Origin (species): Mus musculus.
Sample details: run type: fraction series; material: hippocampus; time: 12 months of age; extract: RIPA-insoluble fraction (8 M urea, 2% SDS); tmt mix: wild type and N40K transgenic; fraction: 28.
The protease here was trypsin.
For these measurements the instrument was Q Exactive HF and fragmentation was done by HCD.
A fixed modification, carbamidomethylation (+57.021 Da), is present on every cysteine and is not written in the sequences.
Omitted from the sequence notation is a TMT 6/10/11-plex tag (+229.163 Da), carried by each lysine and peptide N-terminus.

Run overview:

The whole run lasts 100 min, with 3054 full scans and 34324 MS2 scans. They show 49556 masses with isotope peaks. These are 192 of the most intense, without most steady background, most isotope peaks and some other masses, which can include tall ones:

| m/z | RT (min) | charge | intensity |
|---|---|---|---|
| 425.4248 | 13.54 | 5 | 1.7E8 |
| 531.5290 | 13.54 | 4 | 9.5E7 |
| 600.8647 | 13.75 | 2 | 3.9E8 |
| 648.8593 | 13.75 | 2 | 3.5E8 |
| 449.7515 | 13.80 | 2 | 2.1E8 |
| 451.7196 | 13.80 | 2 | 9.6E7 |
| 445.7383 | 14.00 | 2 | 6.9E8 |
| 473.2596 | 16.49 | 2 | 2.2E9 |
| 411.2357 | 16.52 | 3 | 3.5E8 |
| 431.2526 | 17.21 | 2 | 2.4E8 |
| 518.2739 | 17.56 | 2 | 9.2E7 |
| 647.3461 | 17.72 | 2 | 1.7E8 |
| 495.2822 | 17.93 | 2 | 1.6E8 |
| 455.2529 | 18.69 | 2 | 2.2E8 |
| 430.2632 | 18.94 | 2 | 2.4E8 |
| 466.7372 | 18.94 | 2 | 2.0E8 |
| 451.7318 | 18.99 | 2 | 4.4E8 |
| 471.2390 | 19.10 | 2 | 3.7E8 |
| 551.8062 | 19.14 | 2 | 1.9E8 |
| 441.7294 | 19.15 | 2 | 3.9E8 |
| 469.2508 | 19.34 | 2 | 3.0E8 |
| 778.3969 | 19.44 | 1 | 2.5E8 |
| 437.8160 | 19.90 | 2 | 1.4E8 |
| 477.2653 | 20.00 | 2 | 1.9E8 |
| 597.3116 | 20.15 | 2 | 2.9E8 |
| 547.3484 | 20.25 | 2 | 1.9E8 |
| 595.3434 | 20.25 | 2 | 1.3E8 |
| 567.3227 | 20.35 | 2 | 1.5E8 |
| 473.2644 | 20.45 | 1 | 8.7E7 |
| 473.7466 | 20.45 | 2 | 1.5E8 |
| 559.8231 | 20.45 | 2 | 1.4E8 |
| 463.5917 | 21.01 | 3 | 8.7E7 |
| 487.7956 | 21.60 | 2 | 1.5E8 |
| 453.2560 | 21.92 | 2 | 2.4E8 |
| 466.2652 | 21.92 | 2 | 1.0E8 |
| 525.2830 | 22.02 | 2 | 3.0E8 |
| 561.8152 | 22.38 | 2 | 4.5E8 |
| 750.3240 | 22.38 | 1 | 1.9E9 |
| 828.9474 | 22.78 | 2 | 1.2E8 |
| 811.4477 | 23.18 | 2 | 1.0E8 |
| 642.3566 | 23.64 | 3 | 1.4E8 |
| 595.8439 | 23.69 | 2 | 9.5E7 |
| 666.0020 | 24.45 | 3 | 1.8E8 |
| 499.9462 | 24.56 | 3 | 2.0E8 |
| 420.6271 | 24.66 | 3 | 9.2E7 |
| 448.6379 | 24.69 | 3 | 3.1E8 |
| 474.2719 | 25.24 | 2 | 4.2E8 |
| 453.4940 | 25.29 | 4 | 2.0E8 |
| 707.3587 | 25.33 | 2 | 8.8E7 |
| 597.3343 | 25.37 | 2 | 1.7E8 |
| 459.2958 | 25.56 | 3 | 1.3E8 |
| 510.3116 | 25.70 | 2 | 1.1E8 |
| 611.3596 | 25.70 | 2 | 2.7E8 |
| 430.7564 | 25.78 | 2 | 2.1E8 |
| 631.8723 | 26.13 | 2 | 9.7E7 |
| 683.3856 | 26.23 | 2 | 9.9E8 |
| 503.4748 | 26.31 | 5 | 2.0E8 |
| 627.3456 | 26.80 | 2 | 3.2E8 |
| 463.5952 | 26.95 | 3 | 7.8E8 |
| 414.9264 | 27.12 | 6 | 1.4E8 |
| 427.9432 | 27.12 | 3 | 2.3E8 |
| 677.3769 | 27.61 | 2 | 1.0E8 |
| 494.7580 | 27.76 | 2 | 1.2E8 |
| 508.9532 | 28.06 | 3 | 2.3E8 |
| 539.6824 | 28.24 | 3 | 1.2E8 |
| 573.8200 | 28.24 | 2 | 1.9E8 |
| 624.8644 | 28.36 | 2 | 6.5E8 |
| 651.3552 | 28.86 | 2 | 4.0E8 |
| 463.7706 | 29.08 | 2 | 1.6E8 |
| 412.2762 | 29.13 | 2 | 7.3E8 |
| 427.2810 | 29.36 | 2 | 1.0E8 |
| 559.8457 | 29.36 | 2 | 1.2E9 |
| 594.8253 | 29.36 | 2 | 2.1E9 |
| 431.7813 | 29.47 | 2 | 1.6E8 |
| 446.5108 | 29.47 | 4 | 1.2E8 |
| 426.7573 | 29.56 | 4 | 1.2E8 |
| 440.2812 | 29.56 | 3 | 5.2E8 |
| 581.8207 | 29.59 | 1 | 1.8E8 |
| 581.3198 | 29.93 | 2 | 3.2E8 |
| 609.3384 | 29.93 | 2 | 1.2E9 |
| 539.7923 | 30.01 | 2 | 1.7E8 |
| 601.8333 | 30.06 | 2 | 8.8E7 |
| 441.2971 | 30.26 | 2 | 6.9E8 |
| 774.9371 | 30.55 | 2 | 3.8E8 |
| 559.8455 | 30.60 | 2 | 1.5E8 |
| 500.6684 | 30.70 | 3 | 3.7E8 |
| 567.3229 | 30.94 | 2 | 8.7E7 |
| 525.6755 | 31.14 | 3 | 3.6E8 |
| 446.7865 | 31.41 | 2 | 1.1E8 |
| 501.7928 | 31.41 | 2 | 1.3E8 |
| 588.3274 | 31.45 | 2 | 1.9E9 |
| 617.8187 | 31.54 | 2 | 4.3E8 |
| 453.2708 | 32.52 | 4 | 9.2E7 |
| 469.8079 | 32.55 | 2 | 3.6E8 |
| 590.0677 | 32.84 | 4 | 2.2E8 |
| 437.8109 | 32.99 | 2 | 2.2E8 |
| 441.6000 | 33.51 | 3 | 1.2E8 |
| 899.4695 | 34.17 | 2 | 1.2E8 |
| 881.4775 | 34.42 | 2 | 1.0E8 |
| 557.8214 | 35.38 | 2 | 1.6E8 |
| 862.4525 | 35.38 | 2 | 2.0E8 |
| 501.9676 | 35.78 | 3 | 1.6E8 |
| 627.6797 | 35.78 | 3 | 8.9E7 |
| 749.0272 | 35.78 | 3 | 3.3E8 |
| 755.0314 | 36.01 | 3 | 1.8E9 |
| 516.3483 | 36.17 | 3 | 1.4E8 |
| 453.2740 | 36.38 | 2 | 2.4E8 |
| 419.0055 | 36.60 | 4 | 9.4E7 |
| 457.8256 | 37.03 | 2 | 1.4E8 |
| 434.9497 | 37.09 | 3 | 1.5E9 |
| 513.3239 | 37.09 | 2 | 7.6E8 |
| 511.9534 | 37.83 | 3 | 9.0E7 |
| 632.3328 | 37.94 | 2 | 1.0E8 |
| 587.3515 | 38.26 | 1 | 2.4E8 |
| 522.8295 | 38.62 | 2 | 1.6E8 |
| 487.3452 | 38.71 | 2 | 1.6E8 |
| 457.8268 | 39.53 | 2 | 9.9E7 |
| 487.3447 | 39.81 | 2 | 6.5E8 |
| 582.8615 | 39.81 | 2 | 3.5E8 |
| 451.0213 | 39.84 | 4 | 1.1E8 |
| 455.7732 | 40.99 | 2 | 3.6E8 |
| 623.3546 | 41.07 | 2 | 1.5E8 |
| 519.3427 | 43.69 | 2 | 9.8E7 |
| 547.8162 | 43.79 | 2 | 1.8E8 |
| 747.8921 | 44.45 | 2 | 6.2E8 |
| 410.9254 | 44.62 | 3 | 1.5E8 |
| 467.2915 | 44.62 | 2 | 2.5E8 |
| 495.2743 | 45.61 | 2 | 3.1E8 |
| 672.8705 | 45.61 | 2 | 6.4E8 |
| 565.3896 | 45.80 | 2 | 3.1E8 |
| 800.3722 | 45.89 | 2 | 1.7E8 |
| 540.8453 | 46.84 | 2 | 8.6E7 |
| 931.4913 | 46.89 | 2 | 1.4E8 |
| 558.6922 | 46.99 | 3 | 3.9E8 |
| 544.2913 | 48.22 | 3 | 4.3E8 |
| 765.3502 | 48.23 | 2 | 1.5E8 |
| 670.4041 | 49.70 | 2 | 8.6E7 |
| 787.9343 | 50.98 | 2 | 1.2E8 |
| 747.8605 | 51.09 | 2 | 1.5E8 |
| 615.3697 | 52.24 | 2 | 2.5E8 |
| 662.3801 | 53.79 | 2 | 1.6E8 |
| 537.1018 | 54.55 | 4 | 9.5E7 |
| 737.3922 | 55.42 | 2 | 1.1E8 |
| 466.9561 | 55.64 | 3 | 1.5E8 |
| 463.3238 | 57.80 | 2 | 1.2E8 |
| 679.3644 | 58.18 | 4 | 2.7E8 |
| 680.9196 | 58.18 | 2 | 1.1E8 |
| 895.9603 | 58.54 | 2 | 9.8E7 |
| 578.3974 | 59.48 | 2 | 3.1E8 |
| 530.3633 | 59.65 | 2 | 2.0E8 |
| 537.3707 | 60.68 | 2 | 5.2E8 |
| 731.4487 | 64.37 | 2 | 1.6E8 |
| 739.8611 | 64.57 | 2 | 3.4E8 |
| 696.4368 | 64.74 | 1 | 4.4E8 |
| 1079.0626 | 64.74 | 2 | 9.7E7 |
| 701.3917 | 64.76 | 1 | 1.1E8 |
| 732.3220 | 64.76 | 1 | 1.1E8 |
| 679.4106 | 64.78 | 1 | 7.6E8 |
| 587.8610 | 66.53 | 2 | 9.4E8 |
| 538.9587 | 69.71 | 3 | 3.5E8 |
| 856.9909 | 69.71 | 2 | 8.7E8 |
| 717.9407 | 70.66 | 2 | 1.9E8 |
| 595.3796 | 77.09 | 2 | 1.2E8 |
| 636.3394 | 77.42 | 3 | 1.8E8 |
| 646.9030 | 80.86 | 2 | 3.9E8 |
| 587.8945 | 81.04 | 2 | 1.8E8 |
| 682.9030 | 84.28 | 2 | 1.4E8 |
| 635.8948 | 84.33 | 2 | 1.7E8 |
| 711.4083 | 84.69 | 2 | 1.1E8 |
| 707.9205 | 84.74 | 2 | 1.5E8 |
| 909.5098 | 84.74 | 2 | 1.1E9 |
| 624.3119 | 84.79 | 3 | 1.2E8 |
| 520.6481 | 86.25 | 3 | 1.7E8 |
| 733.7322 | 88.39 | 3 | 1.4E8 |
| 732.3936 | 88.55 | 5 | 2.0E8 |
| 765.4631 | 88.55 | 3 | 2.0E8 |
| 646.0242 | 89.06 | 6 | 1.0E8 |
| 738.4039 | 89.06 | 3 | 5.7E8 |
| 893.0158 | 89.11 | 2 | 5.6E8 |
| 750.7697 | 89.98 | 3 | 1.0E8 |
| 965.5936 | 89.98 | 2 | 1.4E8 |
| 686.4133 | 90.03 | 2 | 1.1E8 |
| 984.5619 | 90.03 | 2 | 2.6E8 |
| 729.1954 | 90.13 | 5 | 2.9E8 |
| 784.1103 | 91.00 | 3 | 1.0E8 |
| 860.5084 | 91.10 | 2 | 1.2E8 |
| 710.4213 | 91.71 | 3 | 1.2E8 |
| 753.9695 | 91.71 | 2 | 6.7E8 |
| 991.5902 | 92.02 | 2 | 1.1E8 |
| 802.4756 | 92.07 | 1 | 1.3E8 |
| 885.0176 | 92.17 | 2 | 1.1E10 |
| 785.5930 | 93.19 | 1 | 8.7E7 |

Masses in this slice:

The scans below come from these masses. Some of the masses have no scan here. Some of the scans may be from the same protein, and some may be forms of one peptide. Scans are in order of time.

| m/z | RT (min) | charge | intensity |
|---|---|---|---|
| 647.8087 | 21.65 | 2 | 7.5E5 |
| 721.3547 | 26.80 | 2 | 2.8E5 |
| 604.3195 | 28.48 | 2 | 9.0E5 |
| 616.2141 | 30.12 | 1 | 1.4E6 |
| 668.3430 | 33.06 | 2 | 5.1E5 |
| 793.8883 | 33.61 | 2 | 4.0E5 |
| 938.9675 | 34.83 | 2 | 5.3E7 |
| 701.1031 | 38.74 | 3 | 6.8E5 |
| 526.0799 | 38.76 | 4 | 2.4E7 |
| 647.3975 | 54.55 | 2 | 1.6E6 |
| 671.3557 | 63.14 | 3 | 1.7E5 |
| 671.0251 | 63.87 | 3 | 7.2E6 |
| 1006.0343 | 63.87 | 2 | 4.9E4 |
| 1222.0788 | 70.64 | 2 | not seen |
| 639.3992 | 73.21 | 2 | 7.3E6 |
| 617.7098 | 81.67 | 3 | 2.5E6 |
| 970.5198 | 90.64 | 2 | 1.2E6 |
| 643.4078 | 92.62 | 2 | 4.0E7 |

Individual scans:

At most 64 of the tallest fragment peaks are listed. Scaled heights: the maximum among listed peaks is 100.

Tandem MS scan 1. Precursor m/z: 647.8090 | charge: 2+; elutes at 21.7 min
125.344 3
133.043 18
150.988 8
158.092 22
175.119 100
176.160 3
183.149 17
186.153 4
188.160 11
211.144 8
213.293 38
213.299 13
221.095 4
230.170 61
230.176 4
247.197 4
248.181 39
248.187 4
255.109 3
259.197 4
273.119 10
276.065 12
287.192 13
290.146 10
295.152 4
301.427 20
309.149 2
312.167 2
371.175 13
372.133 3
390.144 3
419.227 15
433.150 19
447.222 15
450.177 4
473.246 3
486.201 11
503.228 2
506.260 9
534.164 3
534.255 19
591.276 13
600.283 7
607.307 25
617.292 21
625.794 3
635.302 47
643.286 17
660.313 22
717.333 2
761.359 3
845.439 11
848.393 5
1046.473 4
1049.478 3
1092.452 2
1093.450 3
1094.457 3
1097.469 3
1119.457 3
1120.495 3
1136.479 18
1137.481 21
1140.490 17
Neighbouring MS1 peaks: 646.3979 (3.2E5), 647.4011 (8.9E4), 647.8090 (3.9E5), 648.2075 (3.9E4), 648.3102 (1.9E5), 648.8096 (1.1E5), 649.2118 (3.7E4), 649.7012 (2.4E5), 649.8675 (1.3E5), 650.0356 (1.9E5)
Matched peaks: 175.119 is y1 +R, 290.146 is y2 +D, 450.177 is y3 +C, 660.313 is y5 +PL, 761.359 is y6 +T, 848.393 is y7 +S, 287.192 is b1 +G, 447.222 is b2 +C, 534.255 is b3 +S, 635.302 is b4 +T, 845.439 is b6 +PL, 1120.495 is b8 +CD, 158.092 is y1-17, 273.119 is y2-17, 433.150 is y3-17, 643.286 is y5-17, 617.292 is b4-18, 259.197 is a1, 419.227 is a2, 506.260 is a3, 607.307 is a4, 183.149 is int PL-28, 211.144 is int PL, 276.065 is int CD, 371.175 is int PLC, 486.201 is int PLCD, 133.043 is immonium C(cam), 230.170 is whole tag
Call: GCSTPLCDR (confidence 99%)

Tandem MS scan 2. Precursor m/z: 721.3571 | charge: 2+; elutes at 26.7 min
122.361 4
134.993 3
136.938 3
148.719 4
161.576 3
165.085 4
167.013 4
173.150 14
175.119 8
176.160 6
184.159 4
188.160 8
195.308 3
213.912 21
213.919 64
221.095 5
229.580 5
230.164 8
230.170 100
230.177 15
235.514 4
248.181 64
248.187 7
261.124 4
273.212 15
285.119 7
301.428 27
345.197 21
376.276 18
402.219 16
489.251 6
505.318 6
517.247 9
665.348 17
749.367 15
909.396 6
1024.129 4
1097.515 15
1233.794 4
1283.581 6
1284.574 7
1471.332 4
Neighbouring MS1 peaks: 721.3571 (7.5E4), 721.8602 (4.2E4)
Matched peaks: none made
Call: not identified

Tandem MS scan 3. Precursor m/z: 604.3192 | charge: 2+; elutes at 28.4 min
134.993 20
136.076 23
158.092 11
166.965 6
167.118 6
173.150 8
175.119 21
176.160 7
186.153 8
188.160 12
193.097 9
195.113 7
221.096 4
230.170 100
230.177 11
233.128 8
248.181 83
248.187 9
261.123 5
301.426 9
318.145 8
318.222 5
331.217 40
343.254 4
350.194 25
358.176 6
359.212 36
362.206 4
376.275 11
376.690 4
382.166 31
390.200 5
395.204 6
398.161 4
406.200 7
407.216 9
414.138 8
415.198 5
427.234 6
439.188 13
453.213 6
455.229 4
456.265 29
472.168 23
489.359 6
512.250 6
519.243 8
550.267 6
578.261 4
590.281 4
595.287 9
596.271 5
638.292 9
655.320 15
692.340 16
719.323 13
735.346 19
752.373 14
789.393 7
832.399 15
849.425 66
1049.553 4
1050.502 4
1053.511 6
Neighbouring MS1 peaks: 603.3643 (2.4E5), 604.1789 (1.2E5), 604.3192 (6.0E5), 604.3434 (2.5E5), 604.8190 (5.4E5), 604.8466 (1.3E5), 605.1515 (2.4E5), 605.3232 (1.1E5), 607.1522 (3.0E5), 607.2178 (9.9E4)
Matched peaks: 175.119 is y1 +R, 395.204 is y3 +GY, 655.320 is y5 +PY, 752.373 is y6 +P, 376.690 is y6^2+, 849.425 is y7 +P, 359.212 is b1 +E, 456.265 is b2 +P, 158.092 is y1-17, 638.292 is y5-17, 735.346 is y6-17, 832.399 is y7-17, 331.217 is a1, 318.145 is int PYG, 358.176 is int PPY, 415.198 is int PPYG, 455.229 is int PPPY, 512.250 is int PPPYG, 578.261 is int PPYGY, 136.076 is immonium Y, 230.170 is whole tag
Call: EPPPYGYR (confidence 99%)

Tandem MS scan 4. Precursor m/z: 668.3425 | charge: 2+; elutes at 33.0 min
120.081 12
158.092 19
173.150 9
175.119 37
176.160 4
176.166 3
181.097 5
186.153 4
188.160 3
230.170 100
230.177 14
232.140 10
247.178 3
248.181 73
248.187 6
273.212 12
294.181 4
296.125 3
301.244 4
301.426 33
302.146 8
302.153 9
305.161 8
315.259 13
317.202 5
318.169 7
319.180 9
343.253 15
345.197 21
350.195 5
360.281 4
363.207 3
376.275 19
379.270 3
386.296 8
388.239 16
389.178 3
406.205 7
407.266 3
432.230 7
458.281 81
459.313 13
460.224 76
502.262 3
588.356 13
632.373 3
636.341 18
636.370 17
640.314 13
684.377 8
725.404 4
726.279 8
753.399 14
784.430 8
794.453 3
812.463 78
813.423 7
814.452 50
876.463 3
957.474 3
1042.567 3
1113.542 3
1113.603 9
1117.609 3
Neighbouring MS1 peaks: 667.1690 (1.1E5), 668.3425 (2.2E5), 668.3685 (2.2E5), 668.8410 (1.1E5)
Matched peaks: 175.119 is y1 +R, 232.140 is y2 +G, 406.205 is y4 +SS, 632.373 is y6 +LL, 876.463 is y8 +PM[Oxidation], 345.197 is b1 +D, 460.224 is b2 +D, 158.092 is y1-17, 302.146 is y3-17, 389.178 is y4-17, 502.262 is y5-17, 812.463 is y8-64, 640.314 is b4-64, 753.399 is b5-64, 317.202 is a1, 432.230 is a2, 636.341 is parent-64^2+, 230.170 is whole tag
Call: DDPM[Oxidation]LLSSGR (confidence 99%)

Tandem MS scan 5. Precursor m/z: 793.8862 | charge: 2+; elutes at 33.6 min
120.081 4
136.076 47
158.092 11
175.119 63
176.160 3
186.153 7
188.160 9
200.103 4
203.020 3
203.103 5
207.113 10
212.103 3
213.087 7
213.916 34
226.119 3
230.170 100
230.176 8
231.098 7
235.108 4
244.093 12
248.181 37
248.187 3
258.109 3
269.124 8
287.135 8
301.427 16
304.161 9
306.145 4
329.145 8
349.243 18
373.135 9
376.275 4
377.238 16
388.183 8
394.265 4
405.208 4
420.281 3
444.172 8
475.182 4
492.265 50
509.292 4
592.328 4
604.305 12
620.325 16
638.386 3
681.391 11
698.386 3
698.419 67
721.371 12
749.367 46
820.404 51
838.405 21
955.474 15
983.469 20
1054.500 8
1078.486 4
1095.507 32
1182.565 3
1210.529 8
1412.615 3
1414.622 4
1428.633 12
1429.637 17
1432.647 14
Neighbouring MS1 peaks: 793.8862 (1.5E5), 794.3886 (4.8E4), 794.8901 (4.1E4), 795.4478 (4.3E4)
Matched peaks: 175.119 is y1 +R, 304.161 is y2 +E, 405.208 is y3 +T, 604.305 is y5 +AQ, 838.405 is y7 +AY, 1095.507 is y9 +QE, 1210.529 is y10 +D, 377.238 is b1 +F, 492.265 is b2 +D, 620.325 is b3 +Q, 749.367 is b4 +E, 820.404 is b5 +A, 983.469 is b6 +Y, 1054.500 is b7 +A, 1182.565 is b8 +Q, 158.092 is y1-17, 287.135 is y2-17, 388.183 is y3-17, 1078.486 is y9-17, 349.243 is a1, 592.328 is a3, 721.371 is a4, 955.474 is a6, 200.103 is int AQ, 203.103 is int TE-28, 207.113 is int AY-28, 213.087 is int TE-18, 231.098 is int TE, 235.108 is int AY, 244.093 is int DQ, 258.109 is int QE, 306.145 is int AYA, 329.145 is int QEA, 373.135 is int DQE, 444.172 is int DQEA, 120.081 is immonium F, 136.076 is immonium Y, 230.170 is whole tag
Call: FDQEAYAQTER (confidence 99%)

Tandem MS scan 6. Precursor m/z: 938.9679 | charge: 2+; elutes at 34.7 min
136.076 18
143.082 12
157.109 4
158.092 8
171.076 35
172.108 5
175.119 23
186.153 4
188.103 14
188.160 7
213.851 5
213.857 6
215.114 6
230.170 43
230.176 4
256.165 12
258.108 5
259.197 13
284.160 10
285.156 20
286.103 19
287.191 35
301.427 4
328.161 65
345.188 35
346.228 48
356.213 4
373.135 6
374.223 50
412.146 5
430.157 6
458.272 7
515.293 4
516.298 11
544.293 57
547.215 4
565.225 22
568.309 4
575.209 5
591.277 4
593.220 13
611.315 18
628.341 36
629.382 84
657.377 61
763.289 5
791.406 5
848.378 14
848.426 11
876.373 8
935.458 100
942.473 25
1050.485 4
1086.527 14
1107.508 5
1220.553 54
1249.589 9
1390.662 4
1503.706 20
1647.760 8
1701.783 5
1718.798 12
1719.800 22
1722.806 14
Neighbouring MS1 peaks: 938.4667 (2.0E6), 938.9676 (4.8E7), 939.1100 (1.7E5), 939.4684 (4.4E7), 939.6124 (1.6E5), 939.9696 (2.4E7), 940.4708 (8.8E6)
Matched peaks: 175.119 is y1 +R, 345.188 is y3 +P[Oxidation]G, 458.272 is y4 +L, 515.293 is y5 +G, 628.341 is y6 +P[Oxidation], 791.406 is y7 +Y, 848.426 is y8 +G, 935.458 is y9 +S, 1050.485 is y10 +D, 1107.508 is y11 +G, 1220.553 is y12 +P[Oxidation], 1390.662 is y14 +GI, 1503.706 is y15 +P[Oxidation], 287.191 is b1 +G, 374.223 is b2 +S, 544.293 is b4 +P[Oxidation]G, 657.377 is b5 +I, 942.473 is b8 +P[Oxidation]GD, 1086.527 is b10 +SG, 1249.589 is b11 +Y, 157.109 is y1-18, 158.092 is y1-17, 215.114 is y2-17, 328.161 is y3-17, 611.315 is y6-17, 356.213 is b2-18, 259.197 is a1, 346.228 is a2, 516.298 is a4, 629.382 is a5, 143.082 is int P[Oxidation]G-28, 171.076 is int P[Oxidation]G, 258.108 is int SP[Oxidation]G, 284.160 is int P[Oxidation]GI, 286.103 is int P[Oxidation]GD, 373.135 is int P[Oxidation]GDS, 430.157 is int P[Oxidation]GDSG, 593.220 is int P[Oxidation]GDSGY, 136.076 is immonium Y, 230.170 is whole tag
Call: GSP[Oxidation]GIP[Oxidation]GDSGYP[Oxidation]GLP[Oxidation]GR (confidence 75%)

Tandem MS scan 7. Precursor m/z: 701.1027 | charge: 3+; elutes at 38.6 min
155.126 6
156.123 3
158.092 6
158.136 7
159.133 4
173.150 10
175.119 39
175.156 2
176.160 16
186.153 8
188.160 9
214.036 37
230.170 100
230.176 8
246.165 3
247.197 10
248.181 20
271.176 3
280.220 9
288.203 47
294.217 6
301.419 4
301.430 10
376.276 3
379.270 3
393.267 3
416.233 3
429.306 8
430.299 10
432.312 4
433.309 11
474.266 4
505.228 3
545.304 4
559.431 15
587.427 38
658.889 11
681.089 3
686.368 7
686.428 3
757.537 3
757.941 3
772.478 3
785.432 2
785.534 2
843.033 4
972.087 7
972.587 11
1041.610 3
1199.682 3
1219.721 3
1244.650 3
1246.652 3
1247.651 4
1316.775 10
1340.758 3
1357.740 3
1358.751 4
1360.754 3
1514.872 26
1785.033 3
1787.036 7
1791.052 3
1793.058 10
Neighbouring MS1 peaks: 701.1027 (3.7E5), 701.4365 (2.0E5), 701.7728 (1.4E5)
Matched peaks: 175.119 is y1 +R, 288.203 is y2 +L, 474.266 is y4 +GE, 545.304 is y5 +A, 1316.775 is y10, 658.889 is y10^2+, 1514.872 is y12 +PT, 757.941 is y12^2+, 587.427 is b1 +K, 294.217 is b1^2+, 785.534 is b3 +PT, 393.267 is b3^2+, 843.033 is b10^2+, 158.092 is y1-17, 271.176 is y2-17, 559.431 is a1, 757.537 is a3, 772.478 is int P[Oxidation]STLK, 230.170 is whole tag
Call: KPTP[Oxidation]STLKAGELR (confidence 30%)

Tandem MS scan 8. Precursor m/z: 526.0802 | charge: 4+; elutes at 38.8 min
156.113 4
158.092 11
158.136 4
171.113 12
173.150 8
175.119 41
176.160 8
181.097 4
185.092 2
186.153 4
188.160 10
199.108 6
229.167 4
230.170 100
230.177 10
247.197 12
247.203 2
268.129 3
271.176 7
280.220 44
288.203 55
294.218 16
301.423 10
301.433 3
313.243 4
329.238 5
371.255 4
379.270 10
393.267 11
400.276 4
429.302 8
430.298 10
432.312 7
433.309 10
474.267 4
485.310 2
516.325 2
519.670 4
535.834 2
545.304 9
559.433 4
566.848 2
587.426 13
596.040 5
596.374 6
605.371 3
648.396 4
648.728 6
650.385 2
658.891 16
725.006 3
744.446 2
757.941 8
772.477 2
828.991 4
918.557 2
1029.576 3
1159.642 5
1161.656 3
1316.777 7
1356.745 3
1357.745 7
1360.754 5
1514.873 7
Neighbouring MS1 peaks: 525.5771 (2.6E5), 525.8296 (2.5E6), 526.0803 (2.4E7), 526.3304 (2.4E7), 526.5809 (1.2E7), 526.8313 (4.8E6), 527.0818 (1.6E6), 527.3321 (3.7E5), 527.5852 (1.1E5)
Matched peaks: none made
Call: no reliable match

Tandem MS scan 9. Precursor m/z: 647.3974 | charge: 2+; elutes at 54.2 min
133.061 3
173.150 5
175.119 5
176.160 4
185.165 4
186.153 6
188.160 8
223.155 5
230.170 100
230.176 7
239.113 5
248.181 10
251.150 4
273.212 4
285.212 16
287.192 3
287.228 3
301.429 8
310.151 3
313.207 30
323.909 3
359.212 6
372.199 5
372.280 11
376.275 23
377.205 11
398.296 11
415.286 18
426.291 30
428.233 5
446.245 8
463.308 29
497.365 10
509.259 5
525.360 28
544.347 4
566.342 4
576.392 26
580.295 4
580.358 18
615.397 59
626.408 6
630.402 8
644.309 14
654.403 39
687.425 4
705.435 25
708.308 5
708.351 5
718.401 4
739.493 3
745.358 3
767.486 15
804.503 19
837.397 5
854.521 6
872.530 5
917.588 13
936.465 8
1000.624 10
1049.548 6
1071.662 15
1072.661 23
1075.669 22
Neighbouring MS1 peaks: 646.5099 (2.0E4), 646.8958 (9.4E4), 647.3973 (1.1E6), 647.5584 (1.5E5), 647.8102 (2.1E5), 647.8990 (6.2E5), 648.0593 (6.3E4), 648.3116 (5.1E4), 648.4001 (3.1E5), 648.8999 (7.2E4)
Matched peaks: 376.275 is y1 +K, 463.308 is y2 +S, 576.392 is y3 +L, 705.435 is y4 +E, 804.503 is y5 +V, 917.588 is y6 +L, 377.205 is b1 +M[Oxidation], 718.401 is b4 +LVE, 687.425 is y4-18, 426.291 is b2-64, 525.360 is b3-64, 654.403 is b4-64, 767.486 is b5-64, 854.521 is b6-64, 615.397 is parent-64^2+, 230.170 is whole tag
Call: M[Oxidation]LVELSK (confidence 99%)

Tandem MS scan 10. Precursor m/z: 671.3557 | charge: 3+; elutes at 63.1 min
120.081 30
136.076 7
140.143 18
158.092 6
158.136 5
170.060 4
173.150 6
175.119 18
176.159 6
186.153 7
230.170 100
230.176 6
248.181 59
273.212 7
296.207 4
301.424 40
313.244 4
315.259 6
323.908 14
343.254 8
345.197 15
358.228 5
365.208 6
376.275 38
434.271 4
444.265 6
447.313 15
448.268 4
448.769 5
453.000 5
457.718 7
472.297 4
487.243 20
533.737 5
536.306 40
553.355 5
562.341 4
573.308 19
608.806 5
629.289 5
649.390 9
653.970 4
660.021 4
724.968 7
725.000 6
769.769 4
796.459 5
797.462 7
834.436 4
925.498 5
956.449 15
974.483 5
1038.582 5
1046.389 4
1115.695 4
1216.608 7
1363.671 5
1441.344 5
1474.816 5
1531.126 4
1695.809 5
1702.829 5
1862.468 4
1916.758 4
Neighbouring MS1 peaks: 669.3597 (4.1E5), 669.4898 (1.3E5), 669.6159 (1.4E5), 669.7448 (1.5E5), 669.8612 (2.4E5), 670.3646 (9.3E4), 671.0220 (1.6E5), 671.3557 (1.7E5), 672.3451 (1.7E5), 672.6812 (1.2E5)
Matched peaks: 376.275 is y1 +K, 536.306 is y2 +C, 649.390 is y3 +I, 796.459 is y4 +F, 925.498 is y5 +E, 1038.582 is y6 +I, 345.197 is b1 +D, 444.265 is b2 +V, 573.308 is b3 +E, 365.208 is b4^2+ +R, 487.243 is b6^2+ +ED, 956.449 is b6-17, 120.081 is immonium F, 230.170 is whole tag, 797.462 is y4 13C
Call: DVEREDIEFICK isolated at M+1 (confidence 85%)

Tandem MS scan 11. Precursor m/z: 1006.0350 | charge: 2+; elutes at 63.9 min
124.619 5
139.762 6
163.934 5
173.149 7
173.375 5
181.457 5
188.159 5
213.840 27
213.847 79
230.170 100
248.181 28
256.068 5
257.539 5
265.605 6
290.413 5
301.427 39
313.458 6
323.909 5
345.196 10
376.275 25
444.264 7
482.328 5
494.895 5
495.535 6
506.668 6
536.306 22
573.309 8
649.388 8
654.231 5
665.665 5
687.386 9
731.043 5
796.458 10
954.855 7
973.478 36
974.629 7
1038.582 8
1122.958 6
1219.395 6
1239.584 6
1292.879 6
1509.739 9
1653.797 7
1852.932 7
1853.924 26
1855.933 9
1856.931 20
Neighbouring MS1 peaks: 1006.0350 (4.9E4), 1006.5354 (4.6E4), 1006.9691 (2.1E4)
Matched peaks: 376.275 is y1 +K, 536.306 is y2 +C, 649.388 is y3 +I, 796.458 is y4 +F, 1038.582 is y6 +IE, 345.196 is b1 +D, 444.264 is b2 +V, 573.309 is b3 +E, 973.478 is b6 +RED, 230.170 is whole tag
Call: DVEREDIEFICK (confidence 99%)

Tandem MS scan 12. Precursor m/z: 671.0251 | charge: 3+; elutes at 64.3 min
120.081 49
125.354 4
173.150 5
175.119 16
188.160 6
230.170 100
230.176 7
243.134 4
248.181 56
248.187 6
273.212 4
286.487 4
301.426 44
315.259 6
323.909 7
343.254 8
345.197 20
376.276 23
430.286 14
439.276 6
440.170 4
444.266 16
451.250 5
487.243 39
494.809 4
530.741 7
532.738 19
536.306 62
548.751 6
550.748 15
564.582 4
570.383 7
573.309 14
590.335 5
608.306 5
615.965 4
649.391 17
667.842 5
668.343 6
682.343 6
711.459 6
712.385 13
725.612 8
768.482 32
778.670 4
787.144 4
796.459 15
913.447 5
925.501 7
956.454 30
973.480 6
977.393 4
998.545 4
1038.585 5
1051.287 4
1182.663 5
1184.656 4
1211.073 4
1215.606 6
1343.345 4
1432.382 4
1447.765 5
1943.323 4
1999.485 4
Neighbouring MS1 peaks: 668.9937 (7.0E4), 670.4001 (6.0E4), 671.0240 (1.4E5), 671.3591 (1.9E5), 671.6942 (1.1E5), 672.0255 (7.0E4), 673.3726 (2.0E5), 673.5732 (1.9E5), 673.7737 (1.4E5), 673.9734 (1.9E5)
The same neutral mass as scan 11, in a different charge state and at about the same time. The peaks in common include that scan's b2, b3, b6, y1, y2, y3, y4 and y6.
Matched peaks: 376.276 is y1 +K, 536.306 is y2 +C, 649.391 is y3 +I, 796.459 is y4 +F, 925.501 is y5 +E, 1038.585 is y6 +I, 345.197 is b1 +D, 444.266 is b2 +V, 573.309 is b3 +E, 973.480 is b6 +RED, 487.243 is b6^2+, 1215.606 is b8 +IE, 608.306 is b8^2+, 712.385 is b4-17, 956.454 is b6-17, 120.081 is immonium F, 230.170 is whole tag
Call: DVEREDIEFICK (confidence 99%)

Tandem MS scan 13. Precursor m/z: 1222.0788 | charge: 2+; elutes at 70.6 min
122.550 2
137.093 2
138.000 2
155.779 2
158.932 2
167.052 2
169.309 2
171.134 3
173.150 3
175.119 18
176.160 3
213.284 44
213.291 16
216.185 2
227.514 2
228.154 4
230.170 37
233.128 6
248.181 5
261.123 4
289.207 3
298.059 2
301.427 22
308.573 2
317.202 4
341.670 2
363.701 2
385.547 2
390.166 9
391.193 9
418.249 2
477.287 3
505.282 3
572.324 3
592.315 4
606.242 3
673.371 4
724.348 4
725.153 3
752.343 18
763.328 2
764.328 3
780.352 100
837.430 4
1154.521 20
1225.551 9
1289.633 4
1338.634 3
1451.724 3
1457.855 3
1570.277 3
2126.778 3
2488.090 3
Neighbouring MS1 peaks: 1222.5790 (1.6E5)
Matched peaks: 175.119 is y1 +R, 391.193 is y3 +SE, 780.352 is y6 +PYE, 1289.633 is y11, 317.202 is b1 +S, 418.249 is b2 +T, 505.282 is b3 +S, 592.315 is b4 +S, 752.343 is b5 +C, 1154.521 is b9, 1225.551 is b10 +A, 1338.634 is b11 +L, 1451.724 is b12 +L, 763.328 is y6-17, 289.207 is a1, 477.287 is a3, 724.348 is a5, 233.128 is int PY-28, 261.123 is int PY, 390.166 is int PYE, 606.242 is int PYESE, 230.170 is whole tag
Call: STSSCISSDALLPDPYESER (confidence 99%)

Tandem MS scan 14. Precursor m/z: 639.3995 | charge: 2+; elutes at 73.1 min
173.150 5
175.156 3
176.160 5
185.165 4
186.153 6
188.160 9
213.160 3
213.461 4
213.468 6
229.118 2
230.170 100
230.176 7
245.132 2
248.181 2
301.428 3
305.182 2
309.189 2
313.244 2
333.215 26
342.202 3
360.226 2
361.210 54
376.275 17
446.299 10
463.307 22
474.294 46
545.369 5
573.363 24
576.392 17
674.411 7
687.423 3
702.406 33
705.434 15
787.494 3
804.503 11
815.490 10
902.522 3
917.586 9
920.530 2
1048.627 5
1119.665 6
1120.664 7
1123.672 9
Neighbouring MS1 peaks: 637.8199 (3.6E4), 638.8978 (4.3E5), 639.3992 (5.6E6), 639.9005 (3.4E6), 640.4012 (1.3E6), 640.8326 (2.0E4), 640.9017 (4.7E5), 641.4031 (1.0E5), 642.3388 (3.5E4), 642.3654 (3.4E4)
Relative to scan 9, the neutral mass is about 16.00 Da lighter. The peaks in common include scan 9's y1, y2, y3, y4, y5 and y6. Moved by the same mass: scan 9's b1 to 361.210, b4 to 702.406.
Matched peaks: 376.275 is y1 +K, 463.307 is y2 +S, 576.392 is y3 +L, 705.434 is y4 +E, 804.503 is y5 +V, 917.586 is y6 +L, 361.210 is b1 +M, 474.294 is b2 +L, 573.363 is b3 +V, 702.406 is b4 +E, 815.490 is b5 +L, 902.522 is b6 +S, 687.423 is y4-18, 333.215 is a1, 446.299 is a2, 545.369 is a3, 674.411 is a4, 787.494 is a5, 185.165 is int LV-28, 213.160 is int LV, 229.118 is int VE, 342.202 is int LVE, 230.170 is whole tag
Call: MLVELSK (confidence 99%)

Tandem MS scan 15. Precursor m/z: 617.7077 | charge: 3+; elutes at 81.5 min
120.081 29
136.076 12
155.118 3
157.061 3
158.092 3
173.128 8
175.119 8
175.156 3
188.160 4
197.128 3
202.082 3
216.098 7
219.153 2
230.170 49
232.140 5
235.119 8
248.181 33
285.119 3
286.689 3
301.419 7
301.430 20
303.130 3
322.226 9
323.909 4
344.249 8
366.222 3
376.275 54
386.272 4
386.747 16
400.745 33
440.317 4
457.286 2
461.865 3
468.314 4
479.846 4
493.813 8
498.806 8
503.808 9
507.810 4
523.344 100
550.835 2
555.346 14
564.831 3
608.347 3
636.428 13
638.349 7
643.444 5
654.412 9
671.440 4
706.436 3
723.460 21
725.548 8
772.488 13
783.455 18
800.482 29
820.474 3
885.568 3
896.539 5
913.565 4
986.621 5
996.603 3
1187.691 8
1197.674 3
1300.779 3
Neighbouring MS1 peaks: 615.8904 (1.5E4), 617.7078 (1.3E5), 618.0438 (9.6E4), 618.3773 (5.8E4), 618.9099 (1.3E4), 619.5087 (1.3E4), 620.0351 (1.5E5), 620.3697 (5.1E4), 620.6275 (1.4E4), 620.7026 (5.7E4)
Matched peaks: 376.275 is y1 +K, 523.344 is y2 +F, 636.428 is y3 +L, 723.460 is y4 +S, 386.272 is b1 +R, 286.689 is b3^2+ +VS, 671.440 is b4 +V, 800.482 is b5 +E, 400.745 is b5^2+, 913.565 is b6 +L, 457.286 is b6^2+, 507.810 is b7^2+ +T, 564.831 is b8^2+ +N, 608.347 is b9^2+ +S, 706.436 is y4-17, 820.474 is y5-17, 468.314 is b2-17, 555.346 is b3-17, 654.412 is b4-17, 783.455 is b5-17, 896.539 is b6-17, 996.603 is b7-18, 498.806 is b7-18^2+, 1197.674 is b9-18, 643.444 is a4, 772.488 is a5, 885.568 is a6, 202.082 is int NS, 216.098 is int TN, 285.119 is int TNS-18, 303.130 is int TNS, 120.081 is immonium F, 230.170 is whole tag
Call: RVSVELTNSLFK (confidence 99%)

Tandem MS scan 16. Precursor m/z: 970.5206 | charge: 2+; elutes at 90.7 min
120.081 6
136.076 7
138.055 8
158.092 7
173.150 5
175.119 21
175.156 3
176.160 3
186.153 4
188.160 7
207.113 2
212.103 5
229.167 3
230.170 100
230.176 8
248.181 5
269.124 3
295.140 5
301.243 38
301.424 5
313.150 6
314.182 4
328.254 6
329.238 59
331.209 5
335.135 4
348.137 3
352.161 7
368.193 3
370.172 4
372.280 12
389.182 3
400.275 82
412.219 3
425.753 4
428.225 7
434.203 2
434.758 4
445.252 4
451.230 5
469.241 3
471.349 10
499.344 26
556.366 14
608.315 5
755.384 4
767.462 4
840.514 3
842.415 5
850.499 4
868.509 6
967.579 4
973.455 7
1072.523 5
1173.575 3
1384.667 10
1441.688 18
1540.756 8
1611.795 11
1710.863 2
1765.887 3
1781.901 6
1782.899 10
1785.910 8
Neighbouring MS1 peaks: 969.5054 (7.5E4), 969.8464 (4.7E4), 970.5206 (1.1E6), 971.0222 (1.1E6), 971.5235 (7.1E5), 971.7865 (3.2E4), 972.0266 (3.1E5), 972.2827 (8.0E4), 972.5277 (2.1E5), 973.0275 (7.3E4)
Matched peaks: 175.119 is y1 +R, 331.209 is y3 +GV, 445.252 is y4 +N, 608.315 is y5 +Y, 755.384 is y6 +F, 842.415 is y7 +S, 973.455 is y8 +M, 1072.523 is y9 +V, 1173.575 is y10 +T, 1384.667 is y12 +PN, 1441.688 is y13 +G, 1540.756 is y14 +V, 1611.795 is y15 +A, 329.238 is b1 +V, 400.275 is b2 +A, 499.344 is b3 +V, 556.366 is b4 +G, 767.462 is b6 +PN, 868.509 is b7 +T, 967.579 is b8 +V, 158.092 is y1-17, 314.182 is y3-17, 428.225 is y4-17, 850.499 is b7-18, 301.243 is a1, 372.280 is a2, 471.349 is a3, 840.514 is a7, 212.103 is int PN, 269.124 is int GPN, 295.140 is int PNT-18, 313.150 is int PNT, 335.135 is int YNG, 368.193 is int VGPN, 370.172 is int GPNT, 412.219 is int PNTV, 434.203 is int YNGV, 120.081 is immonium F, 136.076 is immonium Y, 230.170 is whole tag
Call: VAVGPNTVMSFYNGVR (confidence 99%)

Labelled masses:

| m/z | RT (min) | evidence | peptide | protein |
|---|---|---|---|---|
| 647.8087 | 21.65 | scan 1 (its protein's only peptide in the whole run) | GCSTPLCDR | Acsl3 (rests on one peptide) |
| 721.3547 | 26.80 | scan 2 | unknown | - |
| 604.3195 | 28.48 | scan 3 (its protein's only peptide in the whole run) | EPPPYGYR | Snw1 (rests on one peptide) |
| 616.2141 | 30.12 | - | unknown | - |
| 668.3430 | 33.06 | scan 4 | DDPM[Oxidation]LLSSGR | Pcmt1 |
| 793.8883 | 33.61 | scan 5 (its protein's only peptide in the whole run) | FDQEAYAQTER | RIKEN cDNA 2900026A02 gene (A0A1B0GR85) (rests on one peptide) |
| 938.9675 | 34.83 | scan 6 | GSP[Oxidation]GIP[Oxidation]GDSGYP[Oxidation]GLP[Oxidation]GR (uncertain) | Col4a1, if the peptide is right |
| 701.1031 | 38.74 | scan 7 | KPTP[Oxidation]STLKAGELR (only a guess) | Col4a1, if the peptide is right |
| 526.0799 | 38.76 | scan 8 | unknown | - |
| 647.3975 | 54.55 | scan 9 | M[Oxidation]LVELSK | Cct4 |
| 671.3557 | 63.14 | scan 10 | DVEREDIEFICK isolated at M+1 | Cct4 |
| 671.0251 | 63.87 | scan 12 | DVEREDIEFICK | Cct4 |
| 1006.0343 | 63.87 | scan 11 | DVEREDIEFICK | Cct4 |
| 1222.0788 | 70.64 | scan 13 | STSSCISSDALLPDPYESER | Setd7 |
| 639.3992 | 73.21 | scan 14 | MLVELSK | Cct4 |
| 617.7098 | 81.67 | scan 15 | RVSVELTNSLFK | Jup |
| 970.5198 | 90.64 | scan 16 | VAVGPNTVMSFYNGVR | Setd7 |
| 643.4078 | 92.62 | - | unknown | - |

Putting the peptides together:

- Scans 9, 10, 11, 12 and 14: 2 peptides of T-complex protein 1 subunit delta (Cct4, P80315). These scans cover residues 90-96 and 327-338 of its 539 residues.
- Scans 13 and 16: 2 peptides of Histone-lysine N-methyltransferase SETD7 (Setd7, Q8VHL1). These scans cover residues 196-215 and 234-249 of its 366 residues.